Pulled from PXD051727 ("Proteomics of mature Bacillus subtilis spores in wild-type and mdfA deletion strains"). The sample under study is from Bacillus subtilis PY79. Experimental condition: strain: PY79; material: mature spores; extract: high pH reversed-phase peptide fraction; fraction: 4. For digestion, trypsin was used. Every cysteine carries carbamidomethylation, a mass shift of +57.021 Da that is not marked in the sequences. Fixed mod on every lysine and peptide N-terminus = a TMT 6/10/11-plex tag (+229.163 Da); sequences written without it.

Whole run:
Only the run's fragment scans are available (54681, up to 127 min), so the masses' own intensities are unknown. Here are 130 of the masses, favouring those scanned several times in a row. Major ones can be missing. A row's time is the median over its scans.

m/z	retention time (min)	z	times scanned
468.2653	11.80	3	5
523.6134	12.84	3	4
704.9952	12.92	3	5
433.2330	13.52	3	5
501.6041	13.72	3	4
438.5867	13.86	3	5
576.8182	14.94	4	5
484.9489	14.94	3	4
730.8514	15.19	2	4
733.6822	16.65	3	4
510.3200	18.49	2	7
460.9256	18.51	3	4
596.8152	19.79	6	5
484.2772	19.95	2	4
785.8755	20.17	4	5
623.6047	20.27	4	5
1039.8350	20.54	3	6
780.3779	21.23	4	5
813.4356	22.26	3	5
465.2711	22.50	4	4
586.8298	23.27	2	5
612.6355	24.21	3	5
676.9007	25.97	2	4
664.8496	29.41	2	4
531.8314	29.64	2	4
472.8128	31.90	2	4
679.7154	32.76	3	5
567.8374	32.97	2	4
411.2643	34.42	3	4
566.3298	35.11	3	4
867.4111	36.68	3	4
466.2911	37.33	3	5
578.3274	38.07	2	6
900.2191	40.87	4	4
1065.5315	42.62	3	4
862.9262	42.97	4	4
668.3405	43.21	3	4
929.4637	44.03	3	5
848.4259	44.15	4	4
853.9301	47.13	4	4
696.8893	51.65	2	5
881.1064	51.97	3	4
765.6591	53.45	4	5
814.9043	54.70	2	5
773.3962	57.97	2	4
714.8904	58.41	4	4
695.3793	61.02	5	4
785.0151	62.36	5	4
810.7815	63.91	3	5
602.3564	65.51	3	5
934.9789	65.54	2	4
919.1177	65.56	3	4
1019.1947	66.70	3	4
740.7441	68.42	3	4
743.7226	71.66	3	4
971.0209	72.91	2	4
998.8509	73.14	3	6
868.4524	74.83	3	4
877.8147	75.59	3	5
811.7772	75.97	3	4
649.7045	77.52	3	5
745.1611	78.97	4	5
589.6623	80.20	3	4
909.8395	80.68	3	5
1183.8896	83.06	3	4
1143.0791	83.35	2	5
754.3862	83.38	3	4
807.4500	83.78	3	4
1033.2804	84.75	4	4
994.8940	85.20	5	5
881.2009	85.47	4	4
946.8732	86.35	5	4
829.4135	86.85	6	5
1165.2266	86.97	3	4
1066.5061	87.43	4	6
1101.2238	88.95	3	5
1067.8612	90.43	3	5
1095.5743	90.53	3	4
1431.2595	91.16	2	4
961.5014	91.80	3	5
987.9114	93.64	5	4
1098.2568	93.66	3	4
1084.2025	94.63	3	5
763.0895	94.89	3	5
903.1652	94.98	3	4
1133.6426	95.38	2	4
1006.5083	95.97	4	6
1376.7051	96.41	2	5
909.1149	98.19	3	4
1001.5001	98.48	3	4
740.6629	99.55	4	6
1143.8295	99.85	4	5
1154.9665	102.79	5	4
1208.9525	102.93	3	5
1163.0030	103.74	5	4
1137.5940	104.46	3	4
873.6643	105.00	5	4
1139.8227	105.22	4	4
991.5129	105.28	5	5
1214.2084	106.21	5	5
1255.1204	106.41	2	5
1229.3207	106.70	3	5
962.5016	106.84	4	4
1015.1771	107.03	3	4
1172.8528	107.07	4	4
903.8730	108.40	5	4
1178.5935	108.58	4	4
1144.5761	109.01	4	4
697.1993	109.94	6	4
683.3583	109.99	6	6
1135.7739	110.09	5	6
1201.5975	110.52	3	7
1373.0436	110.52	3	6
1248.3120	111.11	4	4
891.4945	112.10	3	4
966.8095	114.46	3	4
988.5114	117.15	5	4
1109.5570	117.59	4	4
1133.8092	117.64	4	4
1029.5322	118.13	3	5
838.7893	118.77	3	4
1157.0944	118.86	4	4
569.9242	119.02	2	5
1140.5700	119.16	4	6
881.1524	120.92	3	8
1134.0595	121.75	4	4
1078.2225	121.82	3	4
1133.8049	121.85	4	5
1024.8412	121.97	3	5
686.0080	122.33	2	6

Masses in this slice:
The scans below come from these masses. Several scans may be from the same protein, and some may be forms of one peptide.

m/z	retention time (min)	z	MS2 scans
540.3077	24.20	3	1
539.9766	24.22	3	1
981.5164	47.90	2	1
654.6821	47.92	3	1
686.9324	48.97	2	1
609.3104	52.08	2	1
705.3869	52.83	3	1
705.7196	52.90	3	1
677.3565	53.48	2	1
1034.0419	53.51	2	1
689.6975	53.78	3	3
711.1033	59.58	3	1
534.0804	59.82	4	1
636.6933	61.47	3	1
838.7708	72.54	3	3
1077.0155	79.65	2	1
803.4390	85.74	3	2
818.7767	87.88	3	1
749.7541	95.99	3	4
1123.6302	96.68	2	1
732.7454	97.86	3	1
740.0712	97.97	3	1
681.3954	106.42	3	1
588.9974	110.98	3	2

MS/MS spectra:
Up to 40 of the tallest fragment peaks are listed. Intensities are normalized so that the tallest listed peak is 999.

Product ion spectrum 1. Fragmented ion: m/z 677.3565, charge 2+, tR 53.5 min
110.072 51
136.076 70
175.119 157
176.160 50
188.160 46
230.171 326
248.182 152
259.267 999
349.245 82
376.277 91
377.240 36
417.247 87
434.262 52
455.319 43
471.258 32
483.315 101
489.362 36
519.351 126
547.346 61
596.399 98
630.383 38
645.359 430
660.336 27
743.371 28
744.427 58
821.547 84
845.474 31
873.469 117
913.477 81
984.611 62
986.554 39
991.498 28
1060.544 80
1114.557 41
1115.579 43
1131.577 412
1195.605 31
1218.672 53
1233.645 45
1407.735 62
Peak assignments: y1 175.12 | intact tag 230.17 | a1 349.25 | b1 377.24 | y3 417.25 | b2 434.26 | a3 519.35 | b3 547.35 | b4-64 630.38 | precursor-64^2 645.36 | y5 660.34 | y6-64 743.37 | b5-64 744.43 | b6-64 873.47 | y8-64 913.48 | b7-64 986.55
Putative peptide: FGIM[Oxidation]NELER (confidence 90%)

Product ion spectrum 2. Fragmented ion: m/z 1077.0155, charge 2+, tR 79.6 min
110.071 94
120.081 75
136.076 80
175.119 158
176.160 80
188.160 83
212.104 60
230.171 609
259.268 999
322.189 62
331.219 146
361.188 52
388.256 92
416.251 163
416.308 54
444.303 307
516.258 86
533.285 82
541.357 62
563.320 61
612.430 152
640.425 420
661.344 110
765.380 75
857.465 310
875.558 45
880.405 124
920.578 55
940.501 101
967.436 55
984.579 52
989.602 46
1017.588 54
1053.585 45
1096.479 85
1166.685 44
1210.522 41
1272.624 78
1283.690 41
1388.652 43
Peak assignments: imm. F 120.08 | imm. Y 136.08 | y1 175.12 | intact tag 230.17 | a1 388.26 | b1 416.25 | b2 563.32 | b4 765.38 | b5 880.41 | b6 967.44 | b7 1096.48 | b8 1210.52 | y10 1272.62
Putative peptide: WFSDDSENQYVTYLR isolated at M+1 (confidence 99%)

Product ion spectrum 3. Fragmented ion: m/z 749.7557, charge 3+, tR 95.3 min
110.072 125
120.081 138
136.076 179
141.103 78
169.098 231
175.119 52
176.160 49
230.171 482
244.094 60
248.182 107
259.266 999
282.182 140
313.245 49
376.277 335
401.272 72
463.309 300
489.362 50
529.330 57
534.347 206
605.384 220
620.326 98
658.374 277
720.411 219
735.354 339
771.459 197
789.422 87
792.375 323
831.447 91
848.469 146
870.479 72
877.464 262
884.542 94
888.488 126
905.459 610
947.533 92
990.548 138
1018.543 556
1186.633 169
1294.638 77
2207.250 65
Peak assignments: imm. F 120.08 | int(PA-28) 141.10 | int(PA) 169.10 | intact tag 230.17 | int(NE) 244.09 | int(IPA) 282.18 | y1 376.28 | y2 463.31 | y3 534.35 | y4 605.38 | b3 620.33 | y5 720.41 | b4 735.35 | b5 792.38 | y6-17 831.45 | y6 848.47 | a6 877.46 | b6 905.46 | y7 947.53 | a7 990.55 | b7 1018.54 | b9 1186.63
Putative peptide: FNEDGLIPAIVQDAASK isolated at M+1 (confidence 99%)

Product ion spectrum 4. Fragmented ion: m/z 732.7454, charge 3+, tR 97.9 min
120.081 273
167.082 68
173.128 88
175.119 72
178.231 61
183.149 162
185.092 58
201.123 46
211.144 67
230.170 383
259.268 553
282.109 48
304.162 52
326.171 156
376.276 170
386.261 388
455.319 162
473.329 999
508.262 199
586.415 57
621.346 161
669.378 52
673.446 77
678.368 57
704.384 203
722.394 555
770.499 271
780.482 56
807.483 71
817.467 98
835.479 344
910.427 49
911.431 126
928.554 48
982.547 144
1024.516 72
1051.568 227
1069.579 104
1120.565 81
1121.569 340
Peak assignments: imm. F 120.08 | int(PS-18) 167.08 | int(SI-28) 173.13 | int(LP-28) 183.15 | int(PS) 185.09 | int(SI) 201.12 | int(LP) 211.14 | intact tag 230.17 | y1 376.28 | y2-18 455.32 | y2 473.33 | b2 508.26 | y3 586.42 | b3 621.35 | y4 673.45 | b4-18 704.38 | b4 722.39 | y5 770.50 | a5 807.48 | b5-18 817.47 | b5 835.48 | b6 982.55 | b7-18 1051.57 | b7 1069.58
Putative peptide: YDLTIFSIEDPSLPK (confidence 99%)

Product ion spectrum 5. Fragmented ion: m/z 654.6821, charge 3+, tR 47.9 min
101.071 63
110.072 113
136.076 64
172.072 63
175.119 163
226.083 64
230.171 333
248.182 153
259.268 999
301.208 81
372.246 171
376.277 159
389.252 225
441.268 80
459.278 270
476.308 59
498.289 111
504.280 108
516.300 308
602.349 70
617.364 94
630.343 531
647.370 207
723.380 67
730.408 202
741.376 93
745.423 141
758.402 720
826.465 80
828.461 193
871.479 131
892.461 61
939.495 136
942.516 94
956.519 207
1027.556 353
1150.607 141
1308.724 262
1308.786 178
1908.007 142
Peak assignments: imm. Q 101.07 | int(GN) 172.07 | y1 175.12 | intact tag 230.17 | b1 301.21 | b2 372.25 | y3 389.25 | b3-18 441.27 | b3 459.28 | b4-18 498.29 | y4 504.28 | b4 516.30 | a5 602.35 | y5 617.36 | b5 630.34 | a6 730.41 | b6-17 741.38 | y6 745.42 | b6 758.40 | y7-64 828.46 | b7 871.48 | y7 892.46 | b8 942.52 | y8-64 956.52 | y9-64 1027.56
Putative peptide: AASGNQLAQM[Oxidation]QLDTLR (confidence 99%)

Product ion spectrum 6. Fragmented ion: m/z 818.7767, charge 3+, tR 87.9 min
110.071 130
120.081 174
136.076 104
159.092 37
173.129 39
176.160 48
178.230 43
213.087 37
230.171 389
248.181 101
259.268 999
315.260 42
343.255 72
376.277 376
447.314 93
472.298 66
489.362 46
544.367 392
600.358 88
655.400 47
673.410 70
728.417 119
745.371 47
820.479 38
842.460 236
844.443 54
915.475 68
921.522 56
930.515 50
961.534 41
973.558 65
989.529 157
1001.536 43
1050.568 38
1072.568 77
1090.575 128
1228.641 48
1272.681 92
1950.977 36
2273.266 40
Peak assignments: imm. F 120.08 | intact tag 230.17 | a1 315.26 | b1 343.26 | y1 376.28 | y2 447.31 | b2 472.30 | y3 544.37 | b3 600.36 | y4-18 655.40 | y4 673.41 | b4 728.42 | y5 820.48 | b5 842.46 | y6 921.52 | a6 961.53 | b6 989.53 | y7 1050.57 | b7-18 1072.57 | b7 1090.58 | b9-18 1272.68
Putative peptide: IEQQNFTLSIETFEPAK isolated at M+1 (confidence 90%)

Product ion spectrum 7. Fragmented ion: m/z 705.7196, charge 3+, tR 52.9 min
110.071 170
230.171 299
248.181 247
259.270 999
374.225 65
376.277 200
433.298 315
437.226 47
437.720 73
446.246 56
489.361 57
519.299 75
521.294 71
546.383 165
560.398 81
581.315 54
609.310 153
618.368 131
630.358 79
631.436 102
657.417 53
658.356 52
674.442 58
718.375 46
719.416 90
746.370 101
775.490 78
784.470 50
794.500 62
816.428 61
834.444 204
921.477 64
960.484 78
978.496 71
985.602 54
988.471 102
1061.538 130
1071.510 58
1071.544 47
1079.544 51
Peak assignments: intact tag 230.17 | y1 376.28 | y2 433.30 | b3 519.30 | y3 546.38 | b4 618.37 | y4-17 657.42 | y4 674.44 | b5 719.42 | y5 775.49 | b6-18 816.43 | b6 834.44 | b7 921.48 | b8-18 960.48 | b8 978.50 | b9-18 1061.54 | b9 1079.54
Putative peptide: TTSVTDSGTM[Oxidation]LTQLGK isolated at M+1 (confidence 99%)

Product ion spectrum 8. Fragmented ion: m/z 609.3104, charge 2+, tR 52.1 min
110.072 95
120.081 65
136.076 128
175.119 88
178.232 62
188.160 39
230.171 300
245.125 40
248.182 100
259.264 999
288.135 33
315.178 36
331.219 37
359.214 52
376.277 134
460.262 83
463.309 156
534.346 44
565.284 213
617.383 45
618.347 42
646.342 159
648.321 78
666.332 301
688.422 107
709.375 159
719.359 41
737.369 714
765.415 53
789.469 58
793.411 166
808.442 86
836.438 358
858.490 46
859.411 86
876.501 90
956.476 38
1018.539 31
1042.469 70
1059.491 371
Peak assignments: imm. F 120.08 | imm. Y 136.08 | y1 175.12 | intact tag 230.17 | y2-17 245.13 | a1 331.22 | b1 359.21 | b2 460.26 | a3 618.35 | b3 646.34 | a4 765.42 | b4 793.41 | y6 859.41 | b5 956.48
Putative peptide: ETWFYSR (confidence 99%)

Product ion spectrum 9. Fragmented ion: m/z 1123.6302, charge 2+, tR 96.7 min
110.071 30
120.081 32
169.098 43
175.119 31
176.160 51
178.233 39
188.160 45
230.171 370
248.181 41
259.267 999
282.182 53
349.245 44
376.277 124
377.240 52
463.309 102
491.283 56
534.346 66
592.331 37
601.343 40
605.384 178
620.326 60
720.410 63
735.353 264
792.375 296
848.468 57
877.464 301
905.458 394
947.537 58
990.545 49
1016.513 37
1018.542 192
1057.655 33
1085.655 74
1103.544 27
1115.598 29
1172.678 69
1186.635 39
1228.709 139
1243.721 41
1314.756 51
Peak assignments: imm. F 120.08 | int(PA) 169.10 | intact tag 230.17 | int(IPA) 282.18 | a1 349.25 | y1 376.28 | b1 377.24 | y2 463.31 | b2 491.28 | y3 534.35 | a3 592.33 | y4 605.38 | b3 620.33 | y5 720.41 | b4 735.35 | b5 792.38 | y6 848.47 | a6 877.46 | b6 905.46 | y7 947.54 | a7 990.55 | b7 1018.54 | b8 1115.60 | b9 1186.64 | y10 1228.71
Putative peptide: FNEDGLIPAIVQDAASK (confidence 99%)

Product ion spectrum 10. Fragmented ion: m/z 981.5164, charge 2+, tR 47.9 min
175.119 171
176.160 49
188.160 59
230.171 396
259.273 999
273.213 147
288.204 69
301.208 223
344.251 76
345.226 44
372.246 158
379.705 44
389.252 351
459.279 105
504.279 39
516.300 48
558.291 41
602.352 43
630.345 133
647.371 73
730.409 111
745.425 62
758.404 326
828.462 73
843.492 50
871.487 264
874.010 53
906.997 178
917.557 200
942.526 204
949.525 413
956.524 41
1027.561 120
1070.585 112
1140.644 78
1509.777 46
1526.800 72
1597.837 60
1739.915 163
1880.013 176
Same neutral mass as scan 5, in a different charge state and at about the same time. Recurring here: that scan's b5, b6, b7, b8, y1, y3, y4 and y6.
Peak assignments: y1 175.12 | intact tag 230.17 | a1 273.21 | y2 288.20 | b1 301.21 | a2 344.25 | b2 372.25 | y3 389.25 | b3 459.28 | y4 504.28 | b4 516.30 | a5 602.35 | b5 630.35 | a6 730.41 | y6 745.43 | b6 758.40 | y7-64 828.46 | a7 843.49 | b7 871.49 | b8 942.53 | precursor-64^2 949.53 | y8-64 956.52 | y9-64 1027.56 | b9 1070.59 | y10-64 1140.64 | y14-64 1526.80 | y15-64 1597.84
Putative peptide: AASGNQLAQM[Oxidation]QLDTLR (confidence 99%)

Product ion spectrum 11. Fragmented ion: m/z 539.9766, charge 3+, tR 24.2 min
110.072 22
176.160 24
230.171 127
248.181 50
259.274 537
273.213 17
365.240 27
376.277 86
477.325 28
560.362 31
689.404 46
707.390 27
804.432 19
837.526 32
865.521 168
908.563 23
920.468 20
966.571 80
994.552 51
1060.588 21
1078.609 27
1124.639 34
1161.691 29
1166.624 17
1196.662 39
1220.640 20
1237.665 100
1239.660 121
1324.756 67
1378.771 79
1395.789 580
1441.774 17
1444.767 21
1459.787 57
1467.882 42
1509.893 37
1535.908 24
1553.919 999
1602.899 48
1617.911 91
Peak assignments: intact tag 230.17 | a1 365.24 | y1 376.28 | y2 477.33 | y3-64 560.36 | y4-64 689.40 | y5-64 804.43 | a3 837.53 | b3 865.52 | a4 966.57 | b4 994.55 | y6-64 1161.69 | precursor 1617.91
Putative peptide: YKDEM[Oxidation]TK (confidence 90%)

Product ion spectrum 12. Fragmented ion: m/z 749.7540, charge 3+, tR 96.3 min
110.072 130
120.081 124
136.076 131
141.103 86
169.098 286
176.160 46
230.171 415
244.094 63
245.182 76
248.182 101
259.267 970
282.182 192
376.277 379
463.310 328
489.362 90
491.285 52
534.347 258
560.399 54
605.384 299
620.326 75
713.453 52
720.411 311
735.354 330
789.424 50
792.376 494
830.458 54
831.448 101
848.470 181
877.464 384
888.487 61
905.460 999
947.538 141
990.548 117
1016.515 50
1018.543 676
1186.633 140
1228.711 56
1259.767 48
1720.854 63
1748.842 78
Peak assignments: imm. F 120.08 | int(PA-28) 141.10 | int(PA) 169.10 | intact tag 230.17 | int(NE) 244.09 | int(IPA) 282.18 | y1 376.28 | y2 463.31 | b2 491.29 | y3 534.35 | y4 605.38 | b3 620.33 | y5 720.41 | b4 735.35 | b5 792.38 | y6-18 830.46 | y6-17 831.45 | y6 848.47 | a6 877.46 | b6 905.46 | y7 947.54 | a7 990.55 | b7 1018.54 | b9 1186.63 | y10 1228.71
Putative peptide: FNEDGLIPAIVQDAASK isolated at M+1 (confidence 99%)

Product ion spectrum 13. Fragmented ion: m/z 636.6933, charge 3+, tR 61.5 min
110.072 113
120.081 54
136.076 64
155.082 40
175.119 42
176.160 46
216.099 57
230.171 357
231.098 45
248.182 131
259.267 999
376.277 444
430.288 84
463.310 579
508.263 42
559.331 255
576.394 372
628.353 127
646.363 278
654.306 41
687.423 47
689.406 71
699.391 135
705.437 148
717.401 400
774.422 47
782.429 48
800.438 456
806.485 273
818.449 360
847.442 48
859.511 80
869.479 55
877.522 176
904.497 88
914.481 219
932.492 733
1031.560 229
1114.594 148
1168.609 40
Peak assignments: int(TN) 216.10 | intact tag 230.17 | int(TE) 231.10 | y1 376.28 | b2 430.29 | y2 463.31 | b3 559.33 | y3 576.39 | b4-18 628.35 | b4 646.36 | y4-18 687.42 | a5 689.41 | b5-18 699.39 | y4 705.44 | b5 717.40 | b6-18 800.44 | y5 806.49 | b6 818.45 | y6-18 859.51 | y6 877.52 | a7 904.50 | b7-18 914.48 | b7 932.49 | b8 1031.56
Putative peptide: SIESATNVATELSK (confidence 99%)

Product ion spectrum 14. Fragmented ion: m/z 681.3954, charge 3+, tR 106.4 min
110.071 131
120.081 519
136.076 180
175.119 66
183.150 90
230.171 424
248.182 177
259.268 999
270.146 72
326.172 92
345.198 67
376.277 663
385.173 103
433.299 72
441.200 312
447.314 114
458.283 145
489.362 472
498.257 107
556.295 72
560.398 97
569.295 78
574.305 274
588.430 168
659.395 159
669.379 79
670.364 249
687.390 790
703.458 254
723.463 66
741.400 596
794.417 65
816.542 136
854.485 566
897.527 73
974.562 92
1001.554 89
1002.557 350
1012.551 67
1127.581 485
Peak assignments: intact tag 230.17 | int(PLD) 326.17 | y1 376.28 | int(PLDD) 441.20 | y2 489.36 | b3-18 556.30 | b3 574.31 | y3 588.43 | a4 659.40 | b4-18 669.38 | b4-17 670.36 | b4 687.39 | y4 703.46 | y5 816.54 | b6 897.53 | b7 1012.55 | b8 1127.58
Putative peptide: EQSLPLDDVLDVLK (confidence 99%)

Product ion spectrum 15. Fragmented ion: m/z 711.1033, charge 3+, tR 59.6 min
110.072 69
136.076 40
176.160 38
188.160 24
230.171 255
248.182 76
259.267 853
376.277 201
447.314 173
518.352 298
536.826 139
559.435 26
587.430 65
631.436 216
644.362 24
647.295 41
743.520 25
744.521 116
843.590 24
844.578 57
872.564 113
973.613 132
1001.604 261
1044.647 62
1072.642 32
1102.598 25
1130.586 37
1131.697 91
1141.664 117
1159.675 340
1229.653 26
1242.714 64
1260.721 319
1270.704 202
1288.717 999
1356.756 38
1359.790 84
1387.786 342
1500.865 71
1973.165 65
Peak assignments: intact tag 230.17 | y1 376.28 | y2 447.31 | y3 518.35 | b6^2 536.83 | a1 559.44 | b1 587.43 | y4 631.44 | b3 743.52 | y5 744.52 | y6 843.59 | b4 872.56 | a5 973.61 | b5 1001.60 | a6 1044.65 | b6 1072.64 | b7-18 1141.66 | b7 1159.68 | y10-17 1242.71 | a8 1260.72 | b8-18 1270.70 | b8 1288.72 | a9 1359.79 | b9 1387.79 | b10 1500.87
Putative peptide: KVGEEASEVIIAAK (confidence 99%)

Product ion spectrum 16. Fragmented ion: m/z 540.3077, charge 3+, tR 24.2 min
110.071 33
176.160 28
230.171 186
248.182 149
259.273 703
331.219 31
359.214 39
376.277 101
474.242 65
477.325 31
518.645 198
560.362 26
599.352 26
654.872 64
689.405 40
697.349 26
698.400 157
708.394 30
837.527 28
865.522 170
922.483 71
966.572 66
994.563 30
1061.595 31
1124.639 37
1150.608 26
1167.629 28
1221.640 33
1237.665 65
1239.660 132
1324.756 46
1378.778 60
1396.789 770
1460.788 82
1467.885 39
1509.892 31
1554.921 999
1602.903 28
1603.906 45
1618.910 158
Peak assignments: intact tag 230.17 | y1 376.28 | y2 477.33 | precursor-64^3 518.65 | y3-64 560.36 | y4-64 689.41 | a3 837.53 | b3 865.52 | a4 966.57 | b4 994.56
Putative peptide: YKDEM[Oxidation]TK isolated at M+1 (confidence 65%)

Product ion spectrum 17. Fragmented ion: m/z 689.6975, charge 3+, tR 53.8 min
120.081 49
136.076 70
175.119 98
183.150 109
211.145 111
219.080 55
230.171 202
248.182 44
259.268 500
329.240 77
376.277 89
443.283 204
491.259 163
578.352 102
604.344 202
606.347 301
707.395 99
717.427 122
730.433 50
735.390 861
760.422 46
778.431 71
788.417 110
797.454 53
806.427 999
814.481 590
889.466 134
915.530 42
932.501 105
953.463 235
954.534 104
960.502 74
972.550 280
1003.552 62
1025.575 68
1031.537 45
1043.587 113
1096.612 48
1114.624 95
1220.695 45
Peak assignments: imm. Y 136.08 | y1 175.12 | int(PL-28) 183.15 | int(PL) 211.15 | int(AM[Oxidation]) 219.08 | intact tag 230.17 | b1 329.24 | b2 443.28 | y4 491.26 | a3 578.35 | y5 604.34 | b3 606.35 | a4 707.40 | y6 717.43 | b4 735.39 | a5 778.43 | b5-18 788.42 | y7-17 797.45 | b5 806.43 | y7 814.48 | b6-64 889.47 | y8 915.53 | b6 953.46 | y9-18 954.53 | b7-64 960.50 | y9 972.55 | y10-18 1025.58 | b8-64 1031.54 | y10 1043.59 | y11-18 1096.61 | y11 1114.62
Putative peptide: VNYEAM[Oxidation]AAGTPLITTNR (confidence 99%)

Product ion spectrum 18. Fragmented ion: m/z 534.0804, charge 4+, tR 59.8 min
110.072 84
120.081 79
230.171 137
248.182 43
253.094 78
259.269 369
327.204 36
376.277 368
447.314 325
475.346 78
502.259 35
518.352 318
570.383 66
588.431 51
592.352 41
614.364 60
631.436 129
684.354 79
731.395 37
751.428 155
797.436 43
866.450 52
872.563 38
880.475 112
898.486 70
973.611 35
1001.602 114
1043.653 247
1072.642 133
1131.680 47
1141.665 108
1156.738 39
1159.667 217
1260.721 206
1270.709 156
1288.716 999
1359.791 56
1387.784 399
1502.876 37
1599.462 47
Peak assignments: intact tag 230.17 | y1 376.28 | y2 447.31 | y3 518.35 | y4 631.44 | b4 872.56 | a5 973.61 | b5 1001.60 | b6 1072.64 | a7 1131.68 | b7-18 1141.67 | b7 1159.67 | a8 1260.72 | b8-18 1270.71 | b8 1288.72 | a9 1359.79 | b9 1387.78
Putative peptide: KVGEEASEVIIAAK isolated at M+2 (confidence 99%)

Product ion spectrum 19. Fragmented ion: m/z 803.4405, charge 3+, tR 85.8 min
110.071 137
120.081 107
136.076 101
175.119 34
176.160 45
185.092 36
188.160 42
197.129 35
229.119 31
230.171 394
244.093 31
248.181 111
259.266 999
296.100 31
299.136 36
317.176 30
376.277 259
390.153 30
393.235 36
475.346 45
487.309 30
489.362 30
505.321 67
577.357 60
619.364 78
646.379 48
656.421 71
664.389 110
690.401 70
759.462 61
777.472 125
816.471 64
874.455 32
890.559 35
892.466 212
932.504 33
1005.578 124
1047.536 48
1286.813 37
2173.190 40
Peak assignments: imm. Y 136.08 | intact tag 230.17 | int(DAG) 244.09 | y1 376.28 | b1 393.24 | y2-18 487.31 | y2 505.32 | b3 577.36 | y3 619.36 | b4-18 646.38 | b4 664.39 | y4 690.40 | b5-18 759.46 | b5 777.47 | b6 890.56 | y6 932.50 | b7 1005.58 | y7 1047.54
Putative peptide: YLASLLDAGNLN[Deamidated]NQANEK isolated at M+1 (confidence 45%); else YLASLLDAGNLNNQANEK isolated at M+2 (confidence 40%)
A deamidated peptide is hard to tell from a heavier isotope of the unmodified one.

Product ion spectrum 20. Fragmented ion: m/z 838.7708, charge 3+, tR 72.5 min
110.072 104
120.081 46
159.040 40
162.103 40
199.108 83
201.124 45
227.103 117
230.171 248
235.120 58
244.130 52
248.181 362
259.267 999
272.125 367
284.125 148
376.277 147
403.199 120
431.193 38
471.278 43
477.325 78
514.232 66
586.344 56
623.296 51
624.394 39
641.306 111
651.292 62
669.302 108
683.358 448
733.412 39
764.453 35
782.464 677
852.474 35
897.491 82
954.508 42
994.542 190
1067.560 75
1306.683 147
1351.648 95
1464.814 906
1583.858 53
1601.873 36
Peak assignments: none made
Putative peptide: no reliable match

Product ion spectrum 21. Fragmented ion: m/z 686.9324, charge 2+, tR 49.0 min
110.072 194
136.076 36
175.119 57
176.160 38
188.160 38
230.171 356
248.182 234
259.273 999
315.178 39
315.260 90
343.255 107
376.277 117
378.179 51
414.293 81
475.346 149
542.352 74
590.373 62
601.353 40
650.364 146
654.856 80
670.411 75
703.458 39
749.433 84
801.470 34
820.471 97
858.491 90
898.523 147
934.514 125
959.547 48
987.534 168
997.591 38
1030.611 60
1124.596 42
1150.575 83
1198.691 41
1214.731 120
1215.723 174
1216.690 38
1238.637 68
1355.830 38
Peak assignments: intact tag 230.17 | a1 315.26 | b1 343.26 | y1 376.28 | b2 414.29 | y2 475.35 | b3 542.35 | y3 590.37 | b4 670.41 | y4 703.46 | b6 898.52 | b7 997.59 | y7 1030.61
Putative peptide: LAQQIDVK (confidence 99%)

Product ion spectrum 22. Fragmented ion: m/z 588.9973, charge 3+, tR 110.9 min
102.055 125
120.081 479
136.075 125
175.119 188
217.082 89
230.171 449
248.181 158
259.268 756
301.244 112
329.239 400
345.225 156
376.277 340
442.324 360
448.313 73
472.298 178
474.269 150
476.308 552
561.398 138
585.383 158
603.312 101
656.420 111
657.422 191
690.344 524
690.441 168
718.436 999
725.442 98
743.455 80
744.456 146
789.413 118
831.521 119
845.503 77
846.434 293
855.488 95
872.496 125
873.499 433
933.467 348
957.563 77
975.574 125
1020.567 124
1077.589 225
Peak assignments: none made
Putative peptide: none found

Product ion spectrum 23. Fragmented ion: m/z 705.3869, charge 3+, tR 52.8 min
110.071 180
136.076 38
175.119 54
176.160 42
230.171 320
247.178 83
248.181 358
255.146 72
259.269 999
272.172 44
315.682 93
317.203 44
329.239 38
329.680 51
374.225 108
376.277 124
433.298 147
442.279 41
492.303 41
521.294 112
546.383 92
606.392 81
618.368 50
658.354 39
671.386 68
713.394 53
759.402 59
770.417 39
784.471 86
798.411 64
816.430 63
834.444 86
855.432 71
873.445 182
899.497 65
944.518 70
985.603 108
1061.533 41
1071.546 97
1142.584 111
Peak assignments: intact tag 230.17 | y1 376.28 | y2 433.30 | y3 546.38 | b4 618.37 | b6-18 816.43 | b6 834.44 | b9-18 1061.53
Putative peptide: TTSVTDSGTM[Oxidation]LTQLGK (confidence 90%)

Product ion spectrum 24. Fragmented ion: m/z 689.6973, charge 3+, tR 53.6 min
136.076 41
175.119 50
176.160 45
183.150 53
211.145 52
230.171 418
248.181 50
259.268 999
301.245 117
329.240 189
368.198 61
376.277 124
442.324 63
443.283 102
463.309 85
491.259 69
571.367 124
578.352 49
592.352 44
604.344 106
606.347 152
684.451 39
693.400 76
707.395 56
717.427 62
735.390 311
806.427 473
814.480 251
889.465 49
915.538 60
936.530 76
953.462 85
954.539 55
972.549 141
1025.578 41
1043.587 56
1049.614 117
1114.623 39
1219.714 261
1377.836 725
The same precursor as scan 17 and at about the same time. The peaks in common include scan 17's y1, y4, y5, y6, y7, y9, y10 and y11.
Peak assignments: imm. Y 136.08 | y1 175.12 | int(PL-28) 183.15 | int(PL) 211.15 | intact tag 230.17 | a1 301.25 | b1 329.24 | b2 443.28 | y4 491.26 | a3 578.35 | y5 604.34 | b3 606.35 | a4 707.40 | y6 717.43 | b4 735.39 | b5 806.43 | y7 814.48 | b6-64 889.47 | b6 953.46 | y9-18 954.54 | y9 972.55 | y10-18 1025.58 | y10 1043.59 | y11 1114.62
Putative peptide: VNYEAM[Oxidation]AAGTPLITTNR (confidence 99%)
Likely co-fragmented peptide: VIEITESK, charge 2, m/z 688.92; its peaks: y1 376.28 | b2 442.32 | y2 463.31 | b3 571.37 | y3 592.35 | b4 684.45 | y4 693.40

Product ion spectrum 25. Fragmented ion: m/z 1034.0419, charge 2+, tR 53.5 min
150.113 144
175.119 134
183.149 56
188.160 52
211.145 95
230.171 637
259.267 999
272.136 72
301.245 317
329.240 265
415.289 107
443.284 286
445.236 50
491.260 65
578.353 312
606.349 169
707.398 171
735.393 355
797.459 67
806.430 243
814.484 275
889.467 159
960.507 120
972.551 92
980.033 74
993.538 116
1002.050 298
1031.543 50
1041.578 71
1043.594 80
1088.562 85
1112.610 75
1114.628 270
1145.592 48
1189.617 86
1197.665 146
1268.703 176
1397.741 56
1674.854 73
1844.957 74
Same neutral mass as scan 24, in a different charge state and at about the same time. The peaks in common include that scan's b4, b5, y1, y4, y7, y9, y10 and y11.
Peak assignments: y1 175.12 | int(PL-28) 183.15 | int(PL) 211.15 | intact tag 230.17 | y2-17 272.14 | a1 301.25 | b1 329.24 | a2 415.29 | b2 443.28 | y4 491.26 | a3 578.35 | b3 606.35 | a4 707.40 | b4 735.39 | y7-17 797.46 | b5 806.43 | y7 814.48 | b6-64 889.47 | b7-64 960.51 | y9 972.55 | precursor-64^2 1002.05 | b8-64 1031.54 | y10 1043.59 | b9-64 1088.56 | y11 1114.63 | b10-64 1189.62 | y12-64 1197.67 | y13-64 1268.70 | y14-64 1397.74 | y16-64 1674.85
Putative peptide: VNYEAM[Oxidation]AAGTPLITTNR (confidence 99%)

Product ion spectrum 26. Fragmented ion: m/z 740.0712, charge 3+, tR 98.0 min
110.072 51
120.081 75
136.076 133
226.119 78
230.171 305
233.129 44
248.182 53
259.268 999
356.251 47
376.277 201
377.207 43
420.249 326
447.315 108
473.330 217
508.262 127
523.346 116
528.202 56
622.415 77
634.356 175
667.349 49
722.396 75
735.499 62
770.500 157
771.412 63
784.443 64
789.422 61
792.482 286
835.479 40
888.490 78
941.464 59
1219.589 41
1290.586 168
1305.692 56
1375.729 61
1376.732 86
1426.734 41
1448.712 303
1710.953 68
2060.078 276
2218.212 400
Peak assignments: imm. F 120.08 | imm. Y 136.08 | intact tag 230.17 | y1 376.28 | y2 473.33 | b2 508.26 | b4 722.40 | y5 770.50 | b5 835.48 | b10 1448.71 | y13 1710.95 | precursor 2218.21
Putative peptide: YDLTIFSIEDPSLPK, carrying a sodium ion in place of a proton (+21.982 Da) at an undetermined site (confidence 40%)

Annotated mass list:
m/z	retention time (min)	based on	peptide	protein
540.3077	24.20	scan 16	YKDEM[Oxidation]TK isolated at M+1 (uncertain)	yceH, if the peptide is right
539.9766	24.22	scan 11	YKDEM[Oxidation]TK	yceH
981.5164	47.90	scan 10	AASGNQLAQM[Oxidation]QLDTLR	yceH
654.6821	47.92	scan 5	AASGNQLAQM[Oxidation]QLDTLR	yceH
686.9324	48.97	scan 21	LAQQIDVK	yceH
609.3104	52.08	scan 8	ETWFYSR	hisI
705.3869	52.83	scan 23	TTSVTDSGTM[Oxidation]LTQLGK	yceH
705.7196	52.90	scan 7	TTSVTDSGTM[Oxidation]LTQLGK isolated at M+1	yceH
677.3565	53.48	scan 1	FGIM[Oxidation]NELER	hisI
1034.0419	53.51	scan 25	VNYEAM[Oxidation]AAGTPLITTNR	ytcC
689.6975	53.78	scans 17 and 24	VNYEAM[Oxidation]AAGTPLITTNR	ytcC
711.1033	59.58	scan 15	KVGEEASEVIIAAK	hisI
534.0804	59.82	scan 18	KVGEEASEVIIAAK isolated at M+2	hisI
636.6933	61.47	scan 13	SIESATNVATELSK	phoR
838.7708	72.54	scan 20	no label	-
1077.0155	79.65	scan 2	WFSDDSENQYVTYLR isolated at M+1	ytcC
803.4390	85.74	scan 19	YLASLLDAGNLN[Deamidated]NQANEK isolated at M+1 (uncertain)	phoR
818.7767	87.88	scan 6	IEQQNFTLSIETFEPAK isolated at M+1	phoR
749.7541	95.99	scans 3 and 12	FNEDGLIPAIVQDAASK isolated at M+1	hisI
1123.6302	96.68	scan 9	FNEDGLIPAIVQDAASK	hisI
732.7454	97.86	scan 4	YDLTIFSIEDPSLPK	ytcC
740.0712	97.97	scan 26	YDLTIFSIEDPSLPK plus a sodium ion in place of a proton (+21.982 Da), site not determined (only a guess)	ytcC, if the peptide is right
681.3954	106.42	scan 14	EQSLPLDDVLDVLK	hisI
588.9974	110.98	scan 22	no label	-

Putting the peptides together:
- Scans 1, 3, 8, 9, 12, 14, 15 and 18: 5 peptides of Histidine biosynthesis bifunctional protein HisIE (hisI, O34912). These scans cover residues 9-25, 46-52, 114-122, 151-164 and 188-201 of its 209 residues.
- Scans 2, 4, 17, 24 and 25: 3 peptides of Putative glycosyltransferase YtcC (ytcC, O34413). These scans cover residues 36-50, 232-246 and 290-306 of its 407 residues. Scan 26 may belong here too.
- Scans 5, 7, 10, 11, 21 and 23: 4 peptides of Uncharacterized protein YceH (yceH, O34833). These scans cover residues 38-45, 74-89, 141-147 and 191-206 of its 363 residues. Scan 16 may belong here too.
- Scans 6, 13 and 19: 3 peptides of Alkaline phosphatase synthesis sensor protein PhoR (phoR, P23545). These scans cover residues 49-66, 180-193 and 414-430 of its 579 residues.